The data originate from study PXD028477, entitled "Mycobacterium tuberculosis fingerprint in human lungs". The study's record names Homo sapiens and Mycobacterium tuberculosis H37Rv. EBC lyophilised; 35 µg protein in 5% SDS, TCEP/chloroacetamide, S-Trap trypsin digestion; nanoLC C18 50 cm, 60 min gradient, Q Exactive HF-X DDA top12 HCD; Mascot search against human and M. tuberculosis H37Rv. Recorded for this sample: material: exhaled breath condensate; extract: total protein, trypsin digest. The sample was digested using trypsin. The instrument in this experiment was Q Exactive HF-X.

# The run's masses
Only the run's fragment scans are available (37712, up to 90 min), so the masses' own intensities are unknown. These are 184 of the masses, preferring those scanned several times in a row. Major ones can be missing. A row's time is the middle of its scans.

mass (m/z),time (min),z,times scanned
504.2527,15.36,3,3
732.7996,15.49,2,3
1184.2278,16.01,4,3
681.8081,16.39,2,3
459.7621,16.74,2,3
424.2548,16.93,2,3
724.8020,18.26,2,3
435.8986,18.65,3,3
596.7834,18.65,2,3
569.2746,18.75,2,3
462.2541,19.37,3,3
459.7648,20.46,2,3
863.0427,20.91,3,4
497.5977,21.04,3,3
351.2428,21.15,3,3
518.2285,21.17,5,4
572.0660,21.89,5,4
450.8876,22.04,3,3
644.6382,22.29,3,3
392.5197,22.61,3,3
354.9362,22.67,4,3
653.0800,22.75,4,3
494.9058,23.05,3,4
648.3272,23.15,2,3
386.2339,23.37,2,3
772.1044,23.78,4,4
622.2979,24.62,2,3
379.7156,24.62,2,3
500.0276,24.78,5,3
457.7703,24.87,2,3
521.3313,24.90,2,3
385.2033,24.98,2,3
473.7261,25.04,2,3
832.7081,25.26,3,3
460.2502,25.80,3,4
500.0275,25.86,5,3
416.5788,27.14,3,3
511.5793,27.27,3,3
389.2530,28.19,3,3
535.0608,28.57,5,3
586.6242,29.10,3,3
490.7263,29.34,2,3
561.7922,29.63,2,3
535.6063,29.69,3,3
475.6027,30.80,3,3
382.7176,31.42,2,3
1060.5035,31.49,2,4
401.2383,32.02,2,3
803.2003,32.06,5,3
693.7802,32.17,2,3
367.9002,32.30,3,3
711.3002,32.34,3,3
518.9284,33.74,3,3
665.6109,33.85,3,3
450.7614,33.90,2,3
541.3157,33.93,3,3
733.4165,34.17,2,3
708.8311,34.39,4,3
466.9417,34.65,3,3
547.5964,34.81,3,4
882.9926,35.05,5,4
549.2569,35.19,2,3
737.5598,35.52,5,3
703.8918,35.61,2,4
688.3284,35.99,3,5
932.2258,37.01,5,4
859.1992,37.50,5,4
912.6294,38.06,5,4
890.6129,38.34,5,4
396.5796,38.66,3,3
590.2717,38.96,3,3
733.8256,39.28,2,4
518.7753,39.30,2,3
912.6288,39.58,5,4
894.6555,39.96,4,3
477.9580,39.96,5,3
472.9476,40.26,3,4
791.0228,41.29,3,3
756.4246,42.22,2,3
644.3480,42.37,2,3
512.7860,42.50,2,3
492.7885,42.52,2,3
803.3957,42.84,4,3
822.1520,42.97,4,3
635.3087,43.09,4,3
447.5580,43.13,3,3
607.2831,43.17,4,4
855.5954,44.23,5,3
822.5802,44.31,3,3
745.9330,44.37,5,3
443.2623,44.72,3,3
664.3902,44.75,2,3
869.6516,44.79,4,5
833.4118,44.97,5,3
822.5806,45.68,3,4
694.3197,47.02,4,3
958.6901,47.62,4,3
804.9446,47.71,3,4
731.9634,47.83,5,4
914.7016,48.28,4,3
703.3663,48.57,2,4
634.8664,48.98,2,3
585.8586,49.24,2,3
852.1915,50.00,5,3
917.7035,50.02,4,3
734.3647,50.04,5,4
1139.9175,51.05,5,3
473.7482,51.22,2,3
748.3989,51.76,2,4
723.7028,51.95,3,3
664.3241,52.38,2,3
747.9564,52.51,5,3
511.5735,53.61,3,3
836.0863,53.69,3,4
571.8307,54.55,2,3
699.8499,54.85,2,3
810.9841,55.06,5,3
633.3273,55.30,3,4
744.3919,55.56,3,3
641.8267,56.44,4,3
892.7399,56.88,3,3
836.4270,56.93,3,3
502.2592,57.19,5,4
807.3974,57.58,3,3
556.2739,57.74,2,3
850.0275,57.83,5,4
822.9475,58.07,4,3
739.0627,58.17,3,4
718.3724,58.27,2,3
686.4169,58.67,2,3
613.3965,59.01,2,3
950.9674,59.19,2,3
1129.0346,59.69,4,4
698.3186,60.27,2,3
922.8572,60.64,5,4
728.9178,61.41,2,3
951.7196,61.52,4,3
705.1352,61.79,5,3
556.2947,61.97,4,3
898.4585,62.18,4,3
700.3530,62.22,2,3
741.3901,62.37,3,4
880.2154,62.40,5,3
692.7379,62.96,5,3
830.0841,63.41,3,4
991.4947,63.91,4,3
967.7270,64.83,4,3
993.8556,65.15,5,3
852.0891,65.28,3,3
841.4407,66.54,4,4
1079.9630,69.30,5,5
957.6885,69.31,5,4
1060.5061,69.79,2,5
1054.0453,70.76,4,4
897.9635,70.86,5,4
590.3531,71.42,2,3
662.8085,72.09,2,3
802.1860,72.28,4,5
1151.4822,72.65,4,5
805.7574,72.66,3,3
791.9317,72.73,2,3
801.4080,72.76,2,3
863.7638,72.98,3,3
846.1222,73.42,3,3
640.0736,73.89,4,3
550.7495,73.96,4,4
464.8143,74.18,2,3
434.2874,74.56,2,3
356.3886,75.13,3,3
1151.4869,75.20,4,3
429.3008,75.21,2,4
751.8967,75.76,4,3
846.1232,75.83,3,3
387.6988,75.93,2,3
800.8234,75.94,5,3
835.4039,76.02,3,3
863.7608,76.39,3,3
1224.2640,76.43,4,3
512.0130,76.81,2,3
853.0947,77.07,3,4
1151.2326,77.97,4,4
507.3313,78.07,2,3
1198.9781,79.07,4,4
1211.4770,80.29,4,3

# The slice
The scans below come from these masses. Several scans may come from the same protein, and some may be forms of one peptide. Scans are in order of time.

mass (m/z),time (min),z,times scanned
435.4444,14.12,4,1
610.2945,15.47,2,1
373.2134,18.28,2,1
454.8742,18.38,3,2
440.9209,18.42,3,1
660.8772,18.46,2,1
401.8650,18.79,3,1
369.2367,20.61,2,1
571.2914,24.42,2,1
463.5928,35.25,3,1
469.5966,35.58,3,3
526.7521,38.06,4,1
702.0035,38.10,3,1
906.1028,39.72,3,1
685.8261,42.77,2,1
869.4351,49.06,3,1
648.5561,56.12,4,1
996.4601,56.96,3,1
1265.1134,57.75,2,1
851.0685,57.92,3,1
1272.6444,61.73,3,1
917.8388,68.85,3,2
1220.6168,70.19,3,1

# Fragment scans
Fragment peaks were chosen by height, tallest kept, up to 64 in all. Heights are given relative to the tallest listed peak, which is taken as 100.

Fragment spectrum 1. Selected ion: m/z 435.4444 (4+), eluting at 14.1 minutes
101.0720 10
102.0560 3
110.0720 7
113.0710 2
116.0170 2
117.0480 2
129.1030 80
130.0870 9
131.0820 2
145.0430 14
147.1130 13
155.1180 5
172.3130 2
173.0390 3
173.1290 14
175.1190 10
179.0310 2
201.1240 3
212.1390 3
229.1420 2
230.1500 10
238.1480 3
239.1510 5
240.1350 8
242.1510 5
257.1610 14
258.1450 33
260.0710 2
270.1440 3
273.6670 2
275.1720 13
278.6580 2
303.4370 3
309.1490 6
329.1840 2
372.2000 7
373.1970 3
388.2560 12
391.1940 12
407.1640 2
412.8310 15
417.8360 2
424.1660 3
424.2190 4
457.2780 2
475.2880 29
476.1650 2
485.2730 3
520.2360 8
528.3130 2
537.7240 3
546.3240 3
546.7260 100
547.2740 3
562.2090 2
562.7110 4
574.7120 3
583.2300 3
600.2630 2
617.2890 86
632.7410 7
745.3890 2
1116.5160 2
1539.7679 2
Best match: unknown

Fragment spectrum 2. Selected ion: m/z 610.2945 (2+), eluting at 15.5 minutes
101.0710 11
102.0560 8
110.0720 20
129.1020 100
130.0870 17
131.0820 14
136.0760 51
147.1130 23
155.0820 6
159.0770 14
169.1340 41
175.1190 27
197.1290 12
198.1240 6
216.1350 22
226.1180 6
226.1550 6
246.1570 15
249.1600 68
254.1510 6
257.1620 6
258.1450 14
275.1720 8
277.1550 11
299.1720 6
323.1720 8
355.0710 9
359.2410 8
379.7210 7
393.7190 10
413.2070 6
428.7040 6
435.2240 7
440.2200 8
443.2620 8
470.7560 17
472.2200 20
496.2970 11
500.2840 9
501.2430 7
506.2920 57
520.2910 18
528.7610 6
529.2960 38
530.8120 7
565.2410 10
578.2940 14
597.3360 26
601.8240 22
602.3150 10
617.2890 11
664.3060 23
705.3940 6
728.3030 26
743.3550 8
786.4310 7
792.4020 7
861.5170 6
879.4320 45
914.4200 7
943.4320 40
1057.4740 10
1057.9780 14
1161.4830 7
Best match: YISKYEM(+15.99)NR 0.99
Peak labels:
m/z 175.1190: y1
m/z 565.2410: y4
m/z 728.3030: y5
m/z 428.7040: y6++
m/z 943.4320: y7
m/z 472.2200: y7++
m/z 528.7610: y8++
m/z 277.1550: b2
m/z 501.2430: y4-CH4SO
m/z 664.3060: y5-CH4SO
m/z 792.4020: y6-CH4SO
m/z 879.4320: y7-CH4SO
m/z 440.2200: y7-CH4SO++
m/z 249.1600: a2
m/z 578.2940: p-CH4SO++
m/z 102.0560: imm(E)
m/z 136.0760: imm(Y)

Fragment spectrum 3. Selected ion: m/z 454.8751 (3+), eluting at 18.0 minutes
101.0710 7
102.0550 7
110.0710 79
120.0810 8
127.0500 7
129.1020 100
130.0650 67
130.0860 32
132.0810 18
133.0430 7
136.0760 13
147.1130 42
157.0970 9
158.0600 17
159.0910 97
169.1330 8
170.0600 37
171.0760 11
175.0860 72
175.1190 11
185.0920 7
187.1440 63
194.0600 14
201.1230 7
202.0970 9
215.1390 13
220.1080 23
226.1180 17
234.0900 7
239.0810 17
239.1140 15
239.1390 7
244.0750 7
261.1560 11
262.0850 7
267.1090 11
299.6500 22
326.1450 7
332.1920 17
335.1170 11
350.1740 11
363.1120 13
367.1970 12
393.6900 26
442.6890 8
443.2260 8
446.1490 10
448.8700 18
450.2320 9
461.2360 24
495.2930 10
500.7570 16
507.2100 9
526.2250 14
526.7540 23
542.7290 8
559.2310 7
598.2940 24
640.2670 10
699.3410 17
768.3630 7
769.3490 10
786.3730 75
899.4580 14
Best match: W(+15.99)C(+57.02)TISTHEANK 0.90
Peak labels:
m/z 147.1130: y1
m/z 261.1560: y2
m/z 332.1920: y3
m/z 461.2360: y4
m/z 598.2940: y5
m/z 299.6500: y5++
m/z 699.3410: y6
m/z 350.1740: y6++
m/z 786.3730: y7
m/z 393.6900: y7++
m/z 899.4580: y8
m/z 450.2320: y8++
m/z 500.7570: y9++
m/z 363.1120: b2
m/z 129.1020: y1-H2O
m/z 130.0860: y1-NH3
m/z 443.2260: y4-H2O
m/z 768.3630: y7-H2O
m/z 769.3490: y7-NH3
m/z 446.1490: b3-H2O
m/z 559.2310: b4-H2O
m/z 442.6890: b7-H2O++
m/z 507.2100: b8-H2O++
m/z 542.7290: b9-H2O++
m/z 175.0860: a1
m/z 335.1170: a2
m/z 448.8700: p-H2O+++
m/z 187.1440: int(TI-CO)
m/z 201.1230: int(IS)
m/z 215.1390: int(TI)
m/z 234.0900: int(C(+57.02)T-CO)
m/z 239.1140: int(TH)
m/z 244.0750: int(C(+57.02)T-H2O)
m/z 262.0850: int(C(+57.02)T)
m/z 267.1090: int(HE)
m/z 326.1450: int(STH)
m/z 102.0550: imm(E)
m/z 110.0710: imm(H)
m/z 133.0430: imm(C(cam))
m/z 159.0910: imm(W)

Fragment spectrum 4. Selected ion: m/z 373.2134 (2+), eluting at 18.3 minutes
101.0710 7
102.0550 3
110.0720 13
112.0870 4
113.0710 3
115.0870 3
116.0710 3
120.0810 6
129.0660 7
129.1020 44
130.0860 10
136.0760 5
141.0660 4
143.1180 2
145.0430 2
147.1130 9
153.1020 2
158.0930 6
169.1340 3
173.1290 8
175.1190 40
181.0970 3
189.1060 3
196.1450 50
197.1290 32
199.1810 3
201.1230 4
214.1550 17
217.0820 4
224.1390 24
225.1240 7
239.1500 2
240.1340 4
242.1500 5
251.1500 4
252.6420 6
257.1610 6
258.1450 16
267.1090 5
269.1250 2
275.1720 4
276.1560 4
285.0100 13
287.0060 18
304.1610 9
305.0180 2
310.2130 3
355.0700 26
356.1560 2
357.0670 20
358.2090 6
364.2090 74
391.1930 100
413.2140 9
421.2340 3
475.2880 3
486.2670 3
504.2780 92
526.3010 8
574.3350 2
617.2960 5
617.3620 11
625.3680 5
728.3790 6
Best match: GALLSER 0.90
From: Alanine dehydrogenase (ald, P9WQB1, Mycobacterium tuberculosis)
Peak labels:
m/z 175.1190: y1
m/z 304.1610: y2
m/z 391.1930: y3
m/z 504.2780: y4
m/z 252.6420: y4++
m/z 617.3620: y5
m/z 129.0660: b2
m/z 242.1500: b3
m/z 158.0930: y1-NH3
m/z 486.2670: y4-H2O
m/z 224.1390: b3-H2O
m/z 101.0710: a2
m/z 214.1550: a3
m/z 364.2090: p-H2O++
m/z 173.1290: int(LS-CO)
m/z 201.1230: int(LS)
m/z 217.0820: int(SE)
m/z 102.0550: imm(E)
m/z 112.0870: imm(R-NH3)

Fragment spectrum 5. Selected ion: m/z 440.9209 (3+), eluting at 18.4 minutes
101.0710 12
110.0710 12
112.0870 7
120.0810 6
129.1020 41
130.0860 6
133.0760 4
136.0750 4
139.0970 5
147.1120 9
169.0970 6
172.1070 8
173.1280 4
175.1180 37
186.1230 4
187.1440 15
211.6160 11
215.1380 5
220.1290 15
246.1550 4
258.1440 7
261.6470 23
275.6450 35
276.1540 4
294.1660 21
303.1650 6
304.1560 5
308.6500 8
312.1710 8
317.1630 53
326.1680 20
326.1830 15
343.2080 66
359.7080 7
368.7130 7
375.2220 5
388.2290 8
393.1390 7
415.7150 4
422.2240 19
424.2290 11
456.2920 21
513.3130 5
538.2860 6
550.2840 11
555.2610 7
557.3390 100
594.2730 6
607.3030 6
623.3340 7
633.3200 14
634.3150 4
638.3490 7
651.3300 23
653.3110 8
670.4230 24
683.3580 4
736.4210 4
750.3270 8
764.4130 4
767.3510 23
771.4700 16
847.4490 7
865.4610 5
Best match: RHQQTITIPAR 0.99
Peak labels:
m/z 175.1180: y1
m/z 246.1550: y2
m/z 343.2080: y3
m/z 172.1070: y3++
m/z 456.2920: y4
m/z 557.3390: y5
m/z 670.4230: y6
m/z 771.4700: y7
m/z 294.1660: b2
m/z 422.2240: b3
m/z 211.6160: b3++
m/z 550.2840: b4
m/z 275.6450: b4++
m/z 651.3300: b5
m/z 326.1680: b5++
m/z 764.4130: b6
m/z 865.4610: b7
m/z 326.1830: y3-NH3
m/z 276.1540: b2-H2O
m/z 633.3200: b5-H2O
m/z 317.1630: b5-H2O++
m/z 847.4490: b7-H2O
m/z 424.2290: b7-H2O++
m/z 623.3340: a5
m/z 736.4210: a6
m/z 169.0970: int(PA)
m/z 187.1440: int(TI-CO)
m/z 215.1380: int(TI)
m/z 101.0710: imm(Q)
m/z 110.0710: imm(H)
m/z 112.0870: imm(R-NH3)

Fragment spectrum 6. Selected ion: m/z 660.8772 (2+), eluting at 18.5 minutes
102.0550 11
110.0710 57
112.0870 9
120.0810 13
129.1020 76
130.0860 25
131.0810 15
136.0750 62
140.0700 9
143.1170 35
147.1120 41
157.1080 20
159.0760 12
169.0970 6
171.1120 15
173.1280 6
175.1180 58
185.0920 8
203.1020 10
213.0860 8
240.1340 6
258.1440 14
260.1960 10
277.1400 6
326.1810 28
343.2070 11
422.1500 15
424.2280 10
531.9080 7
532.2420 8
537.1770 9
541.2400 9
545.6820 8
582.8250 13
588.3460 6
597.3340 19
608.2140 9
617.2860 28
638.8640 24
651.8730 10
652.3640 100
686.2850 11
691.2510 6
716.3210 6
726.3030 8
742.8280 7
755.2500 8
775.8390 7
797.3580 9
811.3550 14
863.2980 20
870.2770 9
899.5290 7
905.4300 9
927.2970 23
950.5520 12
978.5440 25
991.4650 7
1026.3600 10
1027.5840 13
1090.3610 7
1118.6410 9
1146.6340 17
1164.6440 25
Best match: RHQQTITIPAR 0.99
Peak labels:
m/z 175.1180: y1
m/z 343.2070: y3
m/z 899.5290: y8
m/z 1027.5840: y9
m/z 1164.6440: y10
m/z 582.8250: y10++
m/z 978.5440: b8
m/z 1146.6340: b10
m/z 157.1080: y1-H2O
m/z 326.1810: y3-NH3
m/z 277.1400: b2-NH3
m/z 424.2280: b7-H2O++
m/z 950.5520: a8
m/z 1118.6410: a10
m/z 651.8730: p-H2O++
m/z 652.3640: p-NH3++
m/z 110.0710: imm(H)
m/z 112.0870: imm(R-NH3)

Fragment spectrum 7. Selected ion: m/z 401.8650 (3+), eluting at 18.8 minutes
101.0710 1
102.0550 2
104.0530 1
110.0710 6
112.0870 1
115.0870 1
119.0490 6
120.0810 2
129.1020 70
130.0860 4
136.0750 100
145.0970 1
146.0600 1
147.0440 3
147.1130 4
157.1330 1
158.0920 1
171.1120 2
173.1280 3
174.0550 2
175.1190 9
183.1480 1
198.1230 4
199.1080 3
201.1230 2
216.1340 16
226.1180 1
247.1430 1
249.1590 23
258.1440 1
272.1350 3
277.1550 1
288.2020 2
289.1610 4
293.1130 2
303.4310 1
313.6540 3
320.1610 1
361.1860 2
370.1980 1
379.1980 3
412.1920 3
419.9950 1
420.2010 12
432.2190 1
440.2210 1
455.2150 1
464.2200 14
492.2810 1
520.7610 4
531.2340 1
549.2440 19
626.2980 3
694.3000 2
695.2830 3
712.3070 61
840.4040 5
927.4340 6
Against scan 2, the neutral mass is about 16.00 Da lighter. Recurring here: that scan's b2 and y1. Moved by the same mass, divided by the ion's charge: that scan's y4 to 549.2440, y5 to 712.3070, y7 to 927.4340, y7++ to 464.2200, y8++ to 520.7610.
Best match: YISKYEMNR 0.99
Peak labels:
m/z 175.1190: y1
m/z 289.1610: y2
m/z 420.2010: y3
m/z 549.2440: y4
m/z 712.3070: y5
m/z 840.4040: y6
m/z 927.4340: y7
m/z 464.2200: y7++
m/z 520.7610: y8++
m/z 277.1550: b2
m/z 492.2810: b4
m/z 158.0920: y1-NH3
m/z 272.1350: y2-NH3
m/z 531.2340: y4-H2O
m/z 694.3000: y5-H2O
m/z 695.2830: y5-NH3
m/z 412.1920: y6-NH3++
m/z 455.2150: y7-H2O++
m/z 249.1590: a2
m/z 173.1280: int(IS-CO)
m/z 198.1230: int(SK-H2O)
m/z 201.1230: int(IS)
m/z 216.1340: int(SK)
m/z 293.1130: int(YE)
m/z 361.1860: int(SKY-H2O)
m/z 379.1980: int(SKY)
m/z 102.0550: imm(E)
m/z 104.0530: imm(M)
m/z 112.0870: imm(R-NH3)
m/z 136.0750: imm(Y)

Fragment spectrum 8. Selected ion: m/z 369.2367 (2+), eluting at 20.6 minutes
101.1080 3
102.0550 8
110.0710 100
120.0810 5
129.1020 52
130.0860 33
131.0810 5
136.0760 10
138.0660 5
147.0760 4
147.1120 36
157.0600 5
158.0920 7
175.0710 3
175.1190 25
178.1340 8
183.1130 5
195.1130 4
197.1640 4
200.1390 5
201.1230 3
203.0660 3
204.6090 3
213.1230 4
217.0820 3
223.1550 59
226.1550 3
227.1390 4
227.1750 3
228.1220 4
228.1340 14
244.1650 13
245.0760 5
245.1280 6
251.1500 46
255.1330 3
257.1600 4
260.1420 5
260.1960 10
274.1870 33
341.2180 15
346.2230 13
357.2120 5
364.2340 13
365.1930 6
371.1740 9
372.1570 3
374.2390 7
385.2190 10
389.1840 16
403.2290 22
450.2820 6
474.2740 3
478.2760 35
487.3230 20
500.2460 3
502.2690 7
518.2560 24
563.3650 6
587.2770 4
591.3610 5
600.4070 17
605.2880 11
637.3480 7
Best match: HLAGVLK 0.75
From: Transcription initiation factor IIE subunit beta (GTF2E2, P29084), if the peptide is right
Peak labels:
m/z 147.1120: y1
m/z 260.1960: y2
m/z 487.3230: y5
m/z 244.1650: y5++
m/z 600.4070: y6
m/z 251.1500: b2
m/z 478.2760: b5
m/z 591.3610: b6
m/z 129.1020: y1-H2O
m/z 130.0860: y1-NH3
m/z 223.1550: a2
m/z 450.2820: a5
m/z 563.3650: a6
m/z 228.1340: int(AGV)
m/z 341.2180: int(LAGV)
m/z 101.1080: imm(K)
m/z 110.0710: imm(H)

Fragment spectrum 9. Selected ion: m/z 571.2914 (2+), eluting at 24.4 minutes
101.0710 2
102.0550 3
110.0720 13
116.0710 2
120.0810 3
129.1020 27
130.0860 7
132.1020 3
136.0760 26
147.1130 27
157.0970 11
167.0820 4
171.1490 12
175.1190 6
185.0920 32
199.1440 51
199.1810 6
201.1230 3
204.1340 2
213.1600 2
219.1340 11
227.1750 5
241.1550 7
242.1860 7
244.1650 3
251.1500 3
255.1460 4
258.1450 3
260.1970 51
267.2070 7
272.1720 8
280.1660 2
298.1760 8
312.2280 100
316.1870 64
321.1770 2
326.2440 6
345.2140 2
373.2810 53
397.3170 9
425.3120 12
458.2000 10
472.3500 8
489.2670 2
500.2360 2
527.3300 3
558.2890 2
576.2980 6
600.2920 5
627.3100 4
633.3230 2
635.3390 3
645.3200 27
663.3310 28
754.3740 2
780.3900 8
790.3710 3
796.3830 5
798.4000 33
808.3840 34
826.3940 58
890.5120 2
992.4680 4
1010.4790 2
Best match: no confident match

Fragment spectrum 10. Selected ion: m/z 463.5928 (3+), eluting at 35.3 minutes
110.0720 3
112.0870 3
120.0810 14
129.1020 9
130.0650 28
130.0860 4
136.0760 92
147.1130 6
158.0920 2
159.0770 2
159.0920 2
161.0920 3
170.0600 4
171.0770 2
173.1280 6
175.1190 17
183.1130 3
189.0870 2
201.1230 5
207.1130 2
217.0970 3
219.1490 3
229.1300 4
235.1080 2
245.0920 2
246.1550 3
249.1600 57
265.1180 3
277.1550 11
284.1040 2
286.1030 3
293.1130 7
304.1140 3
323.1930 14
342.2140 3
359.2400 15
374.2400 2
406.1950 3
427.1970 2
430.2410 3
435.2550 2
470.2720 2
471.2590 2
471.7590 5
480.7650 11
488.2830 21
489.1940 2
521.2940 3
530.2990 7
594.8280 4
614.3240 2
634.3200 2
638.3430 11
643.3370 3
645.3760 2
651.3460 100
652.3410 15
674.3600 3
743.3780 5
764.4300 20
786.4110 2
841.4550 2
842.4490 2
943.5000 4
Best match: LSFVT(-18.01)VDSNLRR 0.75
Peak labels:
m/z 175.1190: y1
m/z 645.3760: y5
m/z 323.1930: y5++
m/z 430.2410: y7++
m/z 471.7590: y8++
m/z 521.2940: y9++
m/z 594.8280: y10++
m/z 638.3430: y11++
m/z 201.1230: b2
m/z 530.2990: b5
m/z 158.0920: y1-NH3
m/z 743.3780: y6-NH3
m/z 842.4490: y7-NH3
m/z 183.1130: b2-H2O
m/z 173.1280: a2
m/z 112.0870: imm(R-NH3)
m/z 120.0810: imm(F)

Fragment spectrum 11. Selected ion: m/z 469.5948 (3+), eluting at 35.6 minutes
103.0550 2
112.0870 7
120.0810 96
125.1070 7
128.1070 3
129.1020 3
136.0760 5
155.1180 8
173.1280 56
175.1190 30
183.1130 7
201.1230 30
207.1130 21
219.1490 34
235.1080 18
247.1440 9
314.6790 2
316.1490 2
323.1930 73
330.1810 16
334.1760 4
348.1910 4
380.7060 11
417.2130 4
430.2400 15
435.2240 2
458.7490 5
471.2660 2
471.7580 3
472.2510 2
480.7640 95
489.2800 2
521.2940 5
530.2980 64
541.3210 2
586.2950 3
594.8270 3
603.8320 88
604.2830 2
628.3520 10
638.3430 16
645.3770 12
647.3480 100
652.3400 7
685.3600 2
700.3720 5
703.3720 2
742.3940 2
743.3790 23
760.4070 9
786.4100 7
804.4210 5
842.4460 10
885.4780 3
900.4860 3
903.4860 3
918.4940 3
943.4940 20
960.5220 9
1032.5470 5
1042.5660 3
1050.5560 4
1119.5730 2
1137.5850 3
Best match: LSFVTVDSNLRR 0.99
Peak labels:
m/z 175.1190: y1
m/z 645.3770: y5
m/z 323.1930: y5++
m/z 760.4070: y6
m/z 380.7060: y6++
m/z 430.2400: y7++
m/z 960.5220: y8
m/z 480.7640: y8++
m/z 530.2980: y9++
m/z 603.8320: y10++
m/z 647.3480: y11++
m/z 201.1230: b2
m/z 348.1910: b3
m/z 541.3210: y4-NH3
m/z 628.3520: y5-NH3
m/z 314.6790: y5-NH3++
m/z 742.3940: y6-H2O
m/z 743.3790: y6-NH3
m/z 842.4460: y7-NH3
m/z 943.4940: y8-NH3
m/z 471.7580: y8-H2O++
m/z 472.2510: y8-NH3++
m/z 1042.5660: y9-NH3
m/z 521.2940: y9-H2O++
m/z 594.8270: y10-H2O++
m/z 638.3430: y11-H2O++
m/z 183.1130: b2-H2O
m/z 330.1810: b3-H2O
m/z 173.1280: a2
m/z 207.1130: int(SF-CO)
m/z 219.1490: int(FV-CO)
m/z 235.1080: int(SF)
m/z 247.1440: int(FV)
m/z 316.1490: int(TVD)
m/z 334.1760: int(SFV)
m/z 435.2240: int(SFVT)
m/z 471.2660: int(SNLR)
m/z 112.0870: imm(R-NH3)
m/z 120.0810: imm(F)

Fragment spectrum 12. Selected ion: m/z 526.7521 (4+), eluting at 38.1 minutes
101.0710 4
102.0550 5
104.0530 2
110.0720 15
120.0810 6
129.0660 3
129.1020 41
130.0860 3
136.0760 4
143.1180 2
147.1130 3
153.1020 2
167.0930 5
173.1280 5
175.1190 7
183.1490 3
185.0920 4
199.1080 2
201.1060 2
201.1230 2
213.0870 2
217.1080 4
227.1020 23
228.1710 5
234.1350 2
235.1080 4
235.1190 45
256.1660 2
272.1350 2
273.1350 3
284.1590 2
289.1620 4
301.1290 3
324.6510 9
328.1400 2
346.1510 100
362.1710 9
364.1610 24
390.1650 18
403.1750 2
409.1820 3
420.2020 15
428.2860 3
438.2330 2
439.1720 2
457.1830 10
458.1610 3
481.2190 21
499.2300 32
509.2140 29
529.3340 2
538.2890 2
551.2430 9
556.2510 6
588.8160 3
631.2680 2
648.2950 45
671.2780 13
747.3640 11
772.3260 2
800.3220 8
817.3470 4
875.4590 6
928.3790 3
Best match: DFH(+57.02)VDEQTTVKVPMMNR 0.50 or (+57.02)-DFHVDEQTTVKVPMMNR 0.20 or D(+57.02)FHVDEQTTVKVPMMNR 0.05
The doubt is over which residue is modified.
Peak labels (top candidate):
m/z 175.1190: y1
m/z 289.1620: y2
m/z 420.2020: y3
m/z 551.2430: y4
m/z 648.2950: y5
m/z 324.6510: y5++
m/z 747.3640: y6
m/z 875.4590: y7
m/z 438.2330: y7++
m/z 538.2890: y9++
m/z 588.8160: y10++
m/z 457.1830: b3
m/z 556.2510: b4
m/z 671.2780: b5
m/z 800.3220: b6
m/z 928.3790: b7
m/z 272.1350: y2-NH3
m/z 403.1750: y3-NH3
m/z 631.2680: y5-NH3
m/z 439.1720: b3-H2O
m/z 235.1080: a2
m/z 772.3260: a6
m/z 409.1820: int(H(+57.02)VD)
m/z 428.2860: int(TVKV)
m/z 101.0710: imm(Q)
m/z 102.0550: imm(E)
m/z 104.0530: imm(M)
m/z 110.0720: imm(H)
m/z 120.0810: imm(F)

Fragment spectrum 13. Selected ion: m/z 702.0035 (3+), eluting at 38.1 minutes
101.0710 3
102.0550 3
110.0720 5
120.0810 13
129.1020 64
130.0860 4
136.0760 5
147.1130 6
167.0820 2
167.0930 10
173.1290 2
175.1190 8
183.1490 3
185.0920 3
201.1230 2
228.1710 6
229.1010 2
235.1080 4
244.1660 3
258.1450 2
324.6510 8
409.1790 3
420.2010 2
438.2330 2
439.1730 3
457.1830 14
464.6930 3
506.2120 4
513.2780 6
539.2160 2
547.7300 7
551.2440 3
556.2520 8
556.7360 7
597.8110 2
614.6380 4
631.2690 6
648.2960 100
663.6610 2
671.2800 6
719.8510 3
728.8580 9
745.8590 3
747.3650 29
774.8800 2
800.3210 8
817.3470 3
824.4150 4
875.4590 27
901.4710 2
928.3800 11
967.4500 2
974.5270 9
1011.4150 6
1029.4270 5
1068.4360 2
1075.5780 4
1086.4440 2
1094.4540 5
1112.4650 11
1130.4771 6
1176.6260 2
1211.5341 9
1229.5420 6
Best match: DFH(+57.02)VDEQTTVKVPMMNR 0.60 or D(+57.02)FHVDEQTTVKVPMMNR 0.05
The doubt is over which residue is modified.
Peak labels (top candidate):
m/z 175.1190: y1
m/z 420.2010: y3
m/z 551.2440: y4
m/z 648.2960: y5
m/z 324.6510: y5++
m/z 747.3650: y6
m/z 875.4590: y7
m/z 438.2330: y7++
m/z 974.5270: y8
m/z 1075.5780: y9
m/z 1176.6260: y10
m/z 774.8800: y13++
m/z 824.4150: y14++
m/z 614.6380: y15+++
m/z 663.6610: y16+++
m/z 457.1830: b3
m/z 556.2520: b4
m/z 671.2800: b5
m/z 800.3210: b6
m/z 928.3800: b7
m/z 464.6930: b7++
m/z 1029.4270: b8
m/z 1130.4771: b9
m/z 1229.5420: b10
m/z 728.8580: b12++
m/z 631.2690: y5-NH3
m/z 439.1730: b3-H2O
m/z 1011.4150: b8-H2O
m/z 506.2120: b8-H2O++
m/z 1112.4650: b9-H2O
m/z 556.7360: b9-H2O++
m/z 1211.5341: b10-H2O
m/z 719.8510: b12-H2O++
m/z 235.1080: a2
m/z 173.1290: int(TV-CO)
m/z 201.1230: int(TV)
m/z 228.1710: int(VK)
m/z 229.1010: int(PM)
m/z 101.0710: imm(Q)
m/z 102.0550: imm(E)
m/z 110.0720: imm(H)
m/z 120.0810: imm(F)

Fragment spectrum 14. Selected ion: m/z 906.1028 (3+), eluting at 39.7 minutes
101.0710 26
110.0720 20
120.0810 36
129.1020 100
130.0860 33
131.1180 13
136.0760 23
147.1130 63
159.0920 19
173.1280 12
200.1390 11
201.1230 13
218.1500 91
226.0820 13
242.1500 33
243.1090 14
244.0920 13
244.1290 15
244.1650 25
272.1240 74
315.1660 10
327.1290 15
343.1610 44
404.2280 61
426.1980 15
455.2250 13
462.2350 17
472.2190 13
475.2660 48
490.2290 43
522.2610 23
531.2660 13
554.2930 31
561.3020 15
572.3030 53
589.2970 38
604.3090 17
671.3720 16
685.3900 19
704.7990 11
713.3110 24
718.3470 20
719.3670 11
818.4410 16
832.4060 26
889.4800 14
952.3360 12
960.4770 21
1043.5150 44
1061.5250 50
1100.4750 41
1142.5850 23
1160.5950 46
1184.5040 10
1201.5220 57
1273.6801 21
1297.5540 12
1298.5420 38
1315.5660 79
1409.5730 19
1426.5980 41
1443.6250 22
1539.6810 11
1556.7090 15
Best match: GDVAFVKDQTVIQNTD(-18.01)GNNNEAWAK 0.80
Peak labels:
m/z 147.1130: y1
m/z 218.1500: y2
m/z 404.2280: y3
m/z 475.2660: y4
m/z 604.3090: y5
m/z 718.3470: y6
m/z 1100.4750: y10
m/z 1201.5220: y11
m/z 1315.5660: y12
m/z 1443.6250: y13
m/z 1556.7090: y14
m/z 272.1240: b3
m/z 343.1610: b4
m/z 490.2290: b5
m/z 589.2970: b6
m/z 960.4770: b9
m/z 1061.5250: b10
m/z 531.2660: b10++
m/z 1160.5950: b11
m/z 1273.6801: b12
m/z 129.1020: y1-H2O
m/z 130.0860: y1-NH3
m/z 200.1390: y2-H2O
m/z 201.1230: y2-NH3
m/z 1184.5040: y11-NH3
m/z 1297.5540: y12-H2O
m/z 1298.5420: y12-NH3
m/z 1426.5980: y13-NH3
m/z 713.3110: y13-H2O++
m/z 1539.6810: y14-NH3
m/z 472.2190: b5-H2O
m/z 1043.5150: b10-H2O
m/z 522.2610: b10-H2O++
m/z 1142.5850: b11-H2O
m/z 244.1290: a3
m/z 315.1660: a4
m/z 462.2350: a5
m/z 561.3020: a6
m/z 242.1500: int(IQ)
m/z 243.1090: int(QN)
m/z 244.0920: int(DQ)
m/z 101.0710: imm(Q)
m/z 120.0810: imm(F)
m/z 159.0920: imm(W)

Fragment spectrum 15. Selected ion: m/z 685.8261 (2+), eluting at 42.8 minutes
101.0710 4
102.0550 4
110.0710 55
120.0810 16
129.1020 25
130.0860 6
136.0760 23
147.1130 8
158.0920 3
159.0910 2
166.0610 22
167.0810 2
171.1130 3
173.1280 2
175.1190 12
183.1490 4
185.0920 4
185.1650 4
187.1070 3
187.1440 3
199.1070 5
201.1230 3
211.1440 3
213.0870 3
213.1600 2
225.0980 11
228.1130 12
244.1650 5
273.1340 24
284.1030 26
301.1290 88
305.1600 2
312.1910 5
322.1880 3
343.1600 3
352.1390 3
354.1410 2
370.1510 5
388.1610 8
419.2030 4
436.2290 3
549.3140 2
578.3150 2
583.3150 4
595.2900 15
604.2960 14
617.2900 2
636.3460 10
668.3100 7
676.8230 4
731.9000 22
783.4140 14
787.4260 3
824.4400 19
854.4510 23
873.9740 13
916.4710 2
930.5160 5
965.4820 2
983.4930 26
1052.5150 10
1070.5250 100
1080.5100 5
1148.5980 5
Best match: YHSEAFSINFR 0.99
Peak labels:
m/z 175.1190: y1
m/z 322.1880: y2
m/z 436.2290: y3
m/z 549.3140: y4
m/z 636.3460: y5
m/z 783.4140: y6
m/z 854.4510: y7
m/z 983.4930: y8
m/z 1070.5250: y9
m/z 604.2960: y10++
m/z 301.1290: b2
m/z 388.1610: b3
m/z 158.0920: y1-NH3
m/z 305.1600: y2-NH3
m/z 419.2030: y3-NH3
m/z 965.4820: y8-H2O
m/z 1052.5150: y9-H2O
m/z 595.2900: y10-H2O++
m/z 370.1510: b3-H2O
m/z 273.1340: a2
m/z 676.8230: p-H2O++
m/z 173.1280: int(SI-CO)
m/z 201.1230: int(SI)
m/z 225.0980: int(HS)
m/z 354.1410: int(HSE)
m/z 102.0550: imm(E)
m/z 110.0710: imm(H)
m/z 120.0810: imm(F)
m/z 136.0760: imm(Y)

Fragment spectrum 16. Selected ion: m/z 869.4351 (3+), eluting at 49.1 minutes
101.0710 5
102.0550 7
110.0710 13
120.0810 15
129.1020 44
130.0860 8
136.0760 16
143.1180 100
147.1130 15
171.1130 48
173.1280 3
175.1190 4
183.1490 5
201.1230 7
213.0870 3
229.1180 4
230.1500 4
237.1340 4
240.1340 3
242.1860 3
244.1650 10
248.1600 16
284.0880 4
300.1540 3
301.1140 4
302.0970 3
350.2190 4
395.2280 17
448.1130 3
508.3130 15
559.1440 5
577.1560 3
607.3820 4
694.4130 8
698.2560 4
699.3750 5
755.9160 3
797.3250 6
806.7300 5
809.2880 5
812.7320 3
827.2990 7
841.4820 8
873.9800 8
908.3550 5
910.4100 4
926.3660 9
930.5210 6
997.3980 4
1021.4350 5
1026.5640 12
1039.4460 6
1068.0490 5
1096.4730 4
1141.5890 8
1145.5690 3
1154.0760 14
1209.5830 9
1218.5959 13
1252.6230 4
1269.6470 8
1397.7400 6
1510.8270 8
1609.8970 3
Best match: AVEGDC(+57.02)DIHVLKQDGQFSVLFTK 0.99
Peak labels:
m/z 147.1130: y1
m/z 248.1600: y2
m/z 395.2280: y3
m/z 508.3130: y4
m/z 607.3820: y5
m/z 694.4130: y6
m/z 841.4820: y7
m/z 1026.5640: y9
m/z 1141.5890: y10
m/z 1269.6470: y11
m/z 1397.7400: y12
m/z 699.3750: y12++
m/z 1510.8270: y13
m/z 755.9160: y13++
m/z 1609.8970: y14
m/z 873.9800: y15++
m/z 930.5210: y16++
m/z 1068.0490: y18++
m/z 1154.0760: y20++
m/z 1218.5959: y21++
m/z 812.7320: y21+++
m/z 171.1130: b2
m/z 300.1540: b3
m/z 997.3980: b9
m/z 1096.4730: b10
m/z 129.1020: y1-H2O
m/z 130.0860: y1-NH3
m/z 230.1500: y2-H2O
m/z 1252.6230: y11-NH3
m/z 1145.5690: y20-NH3++
m/z 1209.5830: y21-H2O++
m/z 143.1180: a2
m/z 201.1230: int(VE-CO)
m/z 229.1180: int(VE)
m/z 237.1340: int(HV)
m/z 242.1860: int(LK)
m/z 284.0880: int(EGD-H2O)
m/z 301.1140: int(QDG)
m/z 302.0970: int(EGD)
m/z 350.2190: int(IHV)
m/z 448.1130: int(GDC(+57.02)D)
m/z 101.0710: imm(Q)
m/z 102.0550: imm(E)
m/z 110.0710: imm(H)
m/z 120.0810: imm(F)

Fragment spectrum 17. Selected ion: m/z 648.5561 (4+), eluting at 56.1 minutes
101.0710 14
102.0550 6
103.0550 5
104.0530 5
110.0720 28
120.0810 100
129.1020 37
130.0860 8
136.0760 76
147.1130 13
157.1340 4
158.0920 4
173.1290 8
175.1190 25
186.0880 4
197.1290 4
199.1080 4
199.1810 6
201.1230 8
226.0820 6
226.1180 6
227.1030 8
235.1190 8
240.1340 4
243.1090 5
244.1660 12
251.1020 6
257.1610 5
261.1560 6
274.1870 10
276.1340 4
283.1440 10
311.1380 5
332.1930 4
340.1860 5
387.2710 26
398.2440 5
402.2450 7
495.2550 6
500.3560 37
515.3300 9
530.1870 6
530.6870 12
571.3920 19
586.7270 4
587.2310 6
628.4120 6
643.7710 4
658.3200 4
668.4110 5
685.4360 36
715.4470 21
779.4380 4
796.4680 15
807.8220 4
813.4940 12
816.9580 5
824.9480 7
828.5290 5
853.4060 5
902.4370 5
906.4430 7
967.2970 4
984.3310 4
Best match: QNC(+119.00)DQFEKLGEYGFQNALIVR 0.35
Peak labels:
m/z 175.1190: y1
m/z 274.1870: y2
m/z 387.2710: y3
m/z 500.3560: y4
m/z 571.3920: y5
m/z 685.4360: y6
m/z 813.4940: y7
m/z 243.1090: b2
m/z 158.0920: y1-NH3
m/z 257.1610: y2-NH3
m/z 668.4110: y6-NH3
m/z 796.4680: y7-NH3
m/z 226.0820: b2-NH3
m/z 967.2970: b7-NH3
m/z 101.0710: a1
m/z 186.0880: int(NA)
m/z 276.1340: int(QF)
m/z 102.0550: imm(E)
m/z 120.0810: imm(F)
m/z 136.0760: imm(Y)

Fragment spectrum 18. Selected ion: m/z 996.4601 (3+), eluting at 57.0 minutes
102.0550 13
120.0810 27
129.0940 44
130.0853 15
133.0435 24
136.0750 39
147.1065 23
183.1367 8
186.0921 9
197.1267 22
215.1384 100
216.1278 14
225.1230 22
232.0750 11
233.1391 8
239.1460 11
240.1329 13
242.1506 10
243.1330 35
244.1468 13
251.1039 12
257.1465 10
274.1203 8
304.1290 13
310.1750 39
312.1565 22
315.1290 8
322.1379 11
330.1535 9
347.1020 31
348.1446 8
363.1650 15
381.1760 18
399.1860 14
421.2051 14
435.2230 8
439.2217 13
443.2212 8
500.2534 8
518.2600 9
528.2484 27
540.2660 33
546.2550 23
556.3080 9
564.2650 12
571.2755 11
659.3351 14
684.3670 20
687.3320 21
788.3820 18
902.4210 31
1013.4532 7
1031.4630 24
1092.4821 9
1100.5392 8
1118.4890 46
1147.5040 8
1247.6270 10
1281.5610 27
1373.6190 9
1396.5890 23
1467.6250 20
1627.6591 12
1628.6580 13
Best match: ELSSFIQKGQELC(+57.02)ADYSENTFTEYK 0.99
Peak labels:
m/z 310.1750: y2
m/z 439.2217: y3
m/z 540.2660: y4
m/z 687.3320: y5
m/z 788.3820: y6
m/z 902.4210: y7
m/z 1031.4630: y8
m/z 1118.4890: y9
m/z 1281.5610: y10
m/z 1396.5890: y11
m/z 1467.6250: y12
m/z 1627.6591: y13
m/z 243.1330: b2
m/z 564.2650: b5
m/z 1247.6270: b11
m/z 130.0853: y1-NH3
m/z 421.2051: y3-H2O
m/z 1013.4532: y8-H2O
m/z 1147.5040: y19-NH3++
m/z 225.1230: b2-H2O
m/z 312.1565: b3-H2O
m/z 399.1860: b4-H2O
m/z 546.2550: b5-H2O
m/z 659.3351: b6-H2O
m/z 102.0550: a1
m/z 215.1384: a2
m/z 232.0750: int(C(+57.02)A)
m/z 242.1506: int(IQ)
m/z 251.1039: int(YS)
m/z 274.1203: int(LC(+57.02))
m/z 304.1290: int(SSF-H2O)
m/z 315.1290: int(GQE)
m/z 322.1379: int(SSF)
m/z 347.1020: int(C(+57.02)AD)
m/z 363.1650: int(NTF)
m/z 435.2230: int(LSSF)
m/z 443.2212: int(KGQE)
m/z 120.0810: imm(F)
m/z 133.0435: imm(C(cam))
m/z 136.0750: imm(Y)
m/z 1628.6580: y13 M+1

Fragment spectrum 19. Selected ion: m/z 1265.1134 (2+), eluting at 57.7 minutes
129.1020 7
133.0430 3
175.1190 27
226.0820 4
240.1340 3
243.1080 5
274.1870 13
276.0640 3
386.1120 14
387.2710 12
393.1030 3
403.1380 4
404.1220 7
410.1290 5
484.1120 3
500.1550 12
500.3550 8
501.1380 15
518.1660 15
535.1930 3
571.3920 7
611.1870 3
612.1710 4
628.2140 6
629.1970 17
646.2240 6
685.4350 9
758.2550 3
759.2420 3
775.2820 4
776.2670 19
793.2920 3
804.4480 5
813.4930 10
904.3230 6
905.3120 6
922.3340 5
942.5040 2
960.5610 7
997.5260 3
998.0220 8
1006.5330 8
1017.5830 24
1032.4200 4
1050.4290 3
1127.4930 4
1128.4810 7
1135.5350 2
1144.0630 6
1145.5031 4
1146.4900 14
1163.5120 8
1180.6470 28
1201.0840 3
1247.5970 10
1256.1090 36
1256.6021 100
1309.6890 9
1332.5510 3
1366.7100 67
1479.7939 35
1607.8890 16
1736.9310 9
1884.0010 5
Best match: QNC(+57.02)DQFEKLGEYGFQNALIVR 0.99
Peak labels:
m/z 175.1190: y1
m/z 274.1870: y2
m/z 387.2710: y3
m/z 500.3550: y4
m/z 571.3920: y5
m/z 685.4350: y6
m/z 813.4930: y7
m/z 960.5610: y8
m/z 1017.5830: y9
m/z 1180.6470: y10
m/z 1309.6890: y11
m/z 1366.7100: y12
m/z 1479.7939: y13
m/z 1607.8890: y14
m/z 804.4480: y14++
m/z 1736.9310: y15
m/z 1884.0010: y16
m/z 942.5040: y16++
m/z 1006.5330: y17++
m/z 1144.0630: y19++
m/z 1201.0840: y20++
m/z 243.1080: b2
m/z 403.1380: b3
m/z 518.1660: b4
m/z 646.2240: b5
m/z 793.2920: b6
m/z 922.3340: b7
m/z 1050.4290: b8
m/z 1163.5120: b9
m/z 997.5260: y17-H2O++
m/z 998.0220: y17-NH3++
m/z 226.0820: b2-NH3
m/z 386.1120: b3-NH3
m/z 500.1550: b4-H2O
m/z 501.1380: b4-NH3
m/z 628.2140: b5-H2O
m/z 629.1970: b5-NH3
m/z 775.2820: b6-H2O
m/z 776.2670: b6-NH3
m/z 904.3230: b7-H2O
m/z 905.3120: b7-NH3
m/z 1032.4200: b8-H2O
m/z 1145.5031: b9-H2O
m/z 1146.4900: b9-NH3
m/z 1332.5510: b11-NH3
m/z 1256.1090: p-H2O++
m/z 1256.6021: p-NH3++
m/z 276.0640: int(C(+57.02)D)
m/z 404.1220: int(C(+57.02)DQ)
m/z 133.0430: imm(C(cam))

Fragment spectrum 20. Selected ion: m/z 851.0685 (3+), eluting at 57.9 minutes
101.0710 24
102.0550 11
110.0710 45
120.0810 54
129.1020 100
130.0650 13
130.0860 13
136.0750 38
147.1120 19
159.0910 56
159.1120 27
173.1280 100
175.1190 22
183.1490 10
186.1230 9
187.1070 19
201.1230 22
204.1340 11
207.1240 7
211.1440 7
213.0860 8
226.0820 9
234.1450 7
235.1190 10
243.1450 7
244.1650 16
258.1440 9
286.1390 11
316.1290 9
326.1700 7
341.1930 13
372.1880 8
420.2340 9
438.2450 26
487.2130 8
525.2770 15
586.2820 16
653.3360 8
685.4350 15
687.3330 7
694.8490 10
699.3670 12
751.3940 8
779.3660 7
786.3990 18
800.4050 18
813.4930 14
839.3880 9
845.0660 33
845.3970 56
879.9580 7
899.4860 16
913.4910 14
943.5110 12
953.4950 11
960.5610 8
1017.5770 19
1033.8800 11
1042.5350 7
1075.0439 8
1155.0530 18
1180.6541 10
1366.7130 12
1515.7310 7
Relative to scan 19, this peptide measures about 21.97 Da heavier. The peaks in common include that scan's y1, y6, y7, y8, y9 and y10. Shifted by that mass, divided by the ion's charge: that scan's y16++ to 953.4950, y19++ to 1155.0530.
Best match: QNC(+57.02)DQFEKLGEYGFQNALIVR and a sodium ion in place of a proton (+21.982 Da), position not fixed by the fragments 0.90
Peak labels:
m/z 175.1190: y1
m/z 685.4350: y6
m/z 813.4930: y7
m/z 960.5610: y8
m/z 1017.5770: y9
m/z 1180.6541: y10
m/z 694.8490: y12++
m/z 751.3940: y13++
m/z 879.9580: y15++
m/z 953.4950: y16++
m/z 1075.0439: y18++
m/z 1155.0530: y19++
m/z 226.0820: b2-NH3
m/z 101.0710: a1
m/z 845.0660: p-H2O+++
m/z 845.3970: p-NH3+++
m/z 102.0550: imm(E)
m/z 120.0810: imm(F)
m/z 136.0750: imm(Y)

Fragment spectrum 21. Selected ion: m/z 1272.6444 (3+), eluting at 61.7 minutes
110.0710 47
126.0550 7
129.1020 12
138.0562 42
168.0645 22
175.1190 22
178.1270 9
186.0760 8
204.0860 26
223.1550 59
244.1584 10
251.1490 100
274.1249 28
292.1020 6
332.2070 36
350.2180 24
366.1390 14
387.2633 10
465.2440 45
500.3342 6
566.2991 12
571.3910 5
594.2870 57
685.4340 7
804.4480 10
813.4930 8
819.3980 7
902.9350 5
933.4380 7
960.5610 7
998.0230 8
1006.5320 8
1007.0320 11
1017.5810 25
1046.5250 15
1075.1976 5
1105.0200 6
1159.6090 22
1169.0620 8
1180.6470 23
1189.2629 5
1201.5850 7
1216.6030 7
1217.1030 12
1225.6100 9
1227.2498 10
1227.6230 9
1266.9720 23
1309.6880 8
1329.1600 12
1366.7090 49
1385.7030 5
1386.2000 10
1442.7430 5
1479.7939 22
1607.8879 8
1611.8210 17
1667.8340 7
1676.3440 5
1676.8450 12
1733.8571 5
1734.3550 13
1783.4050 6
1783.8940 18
Compared with scan 19, this peptide measures about 1286.70 Da heavier. The peaks in common include scan 19's y9, y10, y11, y12, y13, y14, y14++ and y17++.
Best match: HLVDEPQNLIKQNC(+57.02)DQFEKLGEYGFQNALIVR 0.99
Peak labels:
m/z 175.1190: y1
m/z 571.3910: y5
m/z 685.4340: y6
m/z 813.4930: y7
m/z 960.5610: y8
m/z 1017.5810: y9
m/z 1180.6470: y10
m/z 1309.6880: y11
m/z 1366.7090: y12
m/z 1479.7939: y13
m/z 1607.8879: y14
m/z 804.4480: y14++
m/z 1006.5320: y17++
m/z 1329.1600: y22++
m/z 1385.7030: y23++
m/z 1611.8210: y27++
m/z 1676.3440: y28++
m/z 1733.8571: y29++
m/z 1189.2629: y30+++
m/z 251.1490: b2
m/z 350.2180: b3
m/z 465.2440: b4
m/z 594.2870: b5
m/z 819.3980: b7
m/z 933.4380: b8
m/z 1046.5250: b9
m/z 1159.6090: b10
m/z 902.9350: b15++
m/z 1105.0200: b18++
m/z 1169.0620: b19++
m/z 1225.6100: b20++
m/z 998.0230: y17-NH3++
m/z 1667.8340: y28-NH3++
m/z 332.2070: b3-H2O
m/z 1216.6030: b20-H2O++
m/z 1217.1030: b20-NH3++
m/z 223.1550: a2
m/z 1266.9720: p-NH3+++
m/z 110.0710: imm(H)
m/z 1007.0320: y17++ M+1
m/z 1386.2000: y23++ M+1
m/z 1676.8450: y28++ M+1
m/z 1734.3550: y29++ M+1

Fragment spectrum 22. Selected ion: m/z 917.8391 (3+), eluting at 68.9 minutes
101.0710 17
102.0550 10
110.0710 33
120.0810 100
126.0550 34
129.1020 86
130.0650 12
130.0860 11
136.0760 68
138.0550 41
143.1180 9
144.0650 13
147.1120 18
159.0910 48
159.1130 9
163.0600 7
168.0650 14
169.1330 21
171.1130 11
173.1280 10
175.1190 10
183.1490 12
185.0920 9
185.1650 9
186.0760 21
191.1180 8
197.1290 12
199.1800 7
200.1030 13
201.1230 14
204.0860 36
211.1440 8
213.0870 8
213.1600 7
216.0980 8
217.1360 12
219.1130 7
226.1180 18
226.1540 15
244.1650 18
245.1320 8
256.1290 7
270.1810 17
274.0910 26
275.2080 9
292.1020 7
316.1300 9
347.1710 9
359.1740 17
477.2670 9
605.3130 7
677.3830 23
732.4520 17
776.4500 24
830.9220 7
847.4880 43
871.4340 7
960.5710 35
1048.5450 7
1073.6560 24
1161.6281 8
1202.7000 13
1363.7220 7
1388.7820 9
Best match: LMNVFLKDSITTWEILAVSLSDKK 0.99
Peak labels:
m/z 147.1120: y1
m/z 275.2080: y2
m/z 477.2670: y4
m/z 677.3830: y6
m/z 776.4500: y7
m/z 847.4880: y8
m/z 960.5710: y9
m/z 1073.6560: y10
m/z 1202.7000: y11
m/z 1388.7820: y12
m/z 245.1320: b2
m/z 359.1740: b3
m/z 605.3130: b5
m/z 1048.5450: b9
m/z 1161.6281: b10
m/z 1363.7220: b12
m/z 129.1020: y1-H2O
m/z 130.0860: y1-NH3
m/z 830.9220: b14-H2O++
m/z 217.1360: a2
m/z 102.0550: imm(E)
m/z 120.0810: imm(F)
m/z 159.0910: imm(W)

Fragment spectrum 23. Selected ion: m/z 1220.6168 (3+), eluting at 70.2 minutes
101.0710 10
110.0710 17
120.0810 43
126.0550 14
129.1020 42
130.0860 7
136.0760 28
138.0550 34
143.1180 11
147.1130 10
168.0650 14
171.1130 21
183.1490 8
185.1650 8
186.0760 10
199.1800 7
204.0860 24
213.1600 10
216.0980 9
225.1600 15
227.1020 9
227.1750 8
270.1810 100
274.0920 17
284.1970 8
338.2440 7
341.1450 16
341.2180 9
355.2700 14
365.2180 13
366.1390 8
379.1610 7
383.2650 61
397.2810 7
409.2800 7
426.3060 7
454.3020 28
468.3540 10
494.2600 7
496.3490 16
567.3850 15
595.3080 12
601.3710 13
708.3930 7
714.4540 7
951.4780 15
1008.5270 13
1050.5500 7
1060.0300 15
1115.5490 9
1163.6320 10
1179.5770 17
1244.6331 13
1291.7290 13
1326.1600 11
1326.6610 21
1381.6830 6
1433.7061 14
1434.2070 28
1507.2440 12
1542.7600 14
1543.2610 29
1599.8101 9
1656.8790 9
Best match: not identified

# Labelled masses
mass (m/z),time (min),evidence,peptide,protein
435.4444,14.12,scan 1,unknown,-
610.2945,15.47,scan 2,YISKYEM(+15.99)NR,-
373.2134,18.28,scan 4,GALLSER,ald
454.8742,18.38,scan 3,W(+15.99)C(+57.02)TISTHEANK,-
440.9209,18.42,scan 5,RHQQTITIPAR,-
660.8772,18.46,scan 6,RHQQTITIPAR,-
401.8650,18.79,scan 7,YISKYEMNR,-
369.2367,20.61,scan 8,HLAGVLK (uncertain),"GTF2E2, if the peptide is right"
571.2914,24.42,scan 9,unknown,-
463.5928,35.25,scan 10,LSFVT(-18.01)VDSNLRR (uncertain),-
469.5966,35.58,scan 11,LSFVTVDSNLRR,-
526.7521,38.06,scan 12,DFH(+57.02)VDEQTTVKVPMMNR (only a guess),-
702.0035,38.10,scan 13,DFH(+57.02)VDEQTTVKVPMMNR (uncertain),-
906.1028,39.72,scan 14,GDVAFVKDQTVIQNTD(-18.01)GNNNEAWAK (uncertain),-
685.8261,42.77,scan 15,YHSEAFSINFR,-
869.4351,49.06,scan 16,AVEGDC(+57.02)DIHVLKQDGQFSVLFTK,-
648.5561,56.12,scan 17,QNC(+119.00)DQFEKLGEYGFQNALIVR (only a guess),-
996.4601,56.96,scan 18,ELSSFIQKGQELC(+57.02)ADYSENTFTEYK,-
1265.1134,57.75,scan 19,QNC(+57.02)DQFEKLGEYGFQNALIVR,-
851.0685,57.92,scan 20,"QNC(+57.02)DQFEKLGEYGFQNALIVR plus a sodium ion in place of a proton (+21.982 Da), site not determined",-
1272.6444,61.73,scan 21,HLVDEPQNLIKQNC(+57.02)DQFEKLGEYGFQNALIVR,-
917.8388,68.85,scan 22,LMNVFLKDSITTWEILAVSLSDKK,-
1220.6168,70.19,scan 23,unknown,-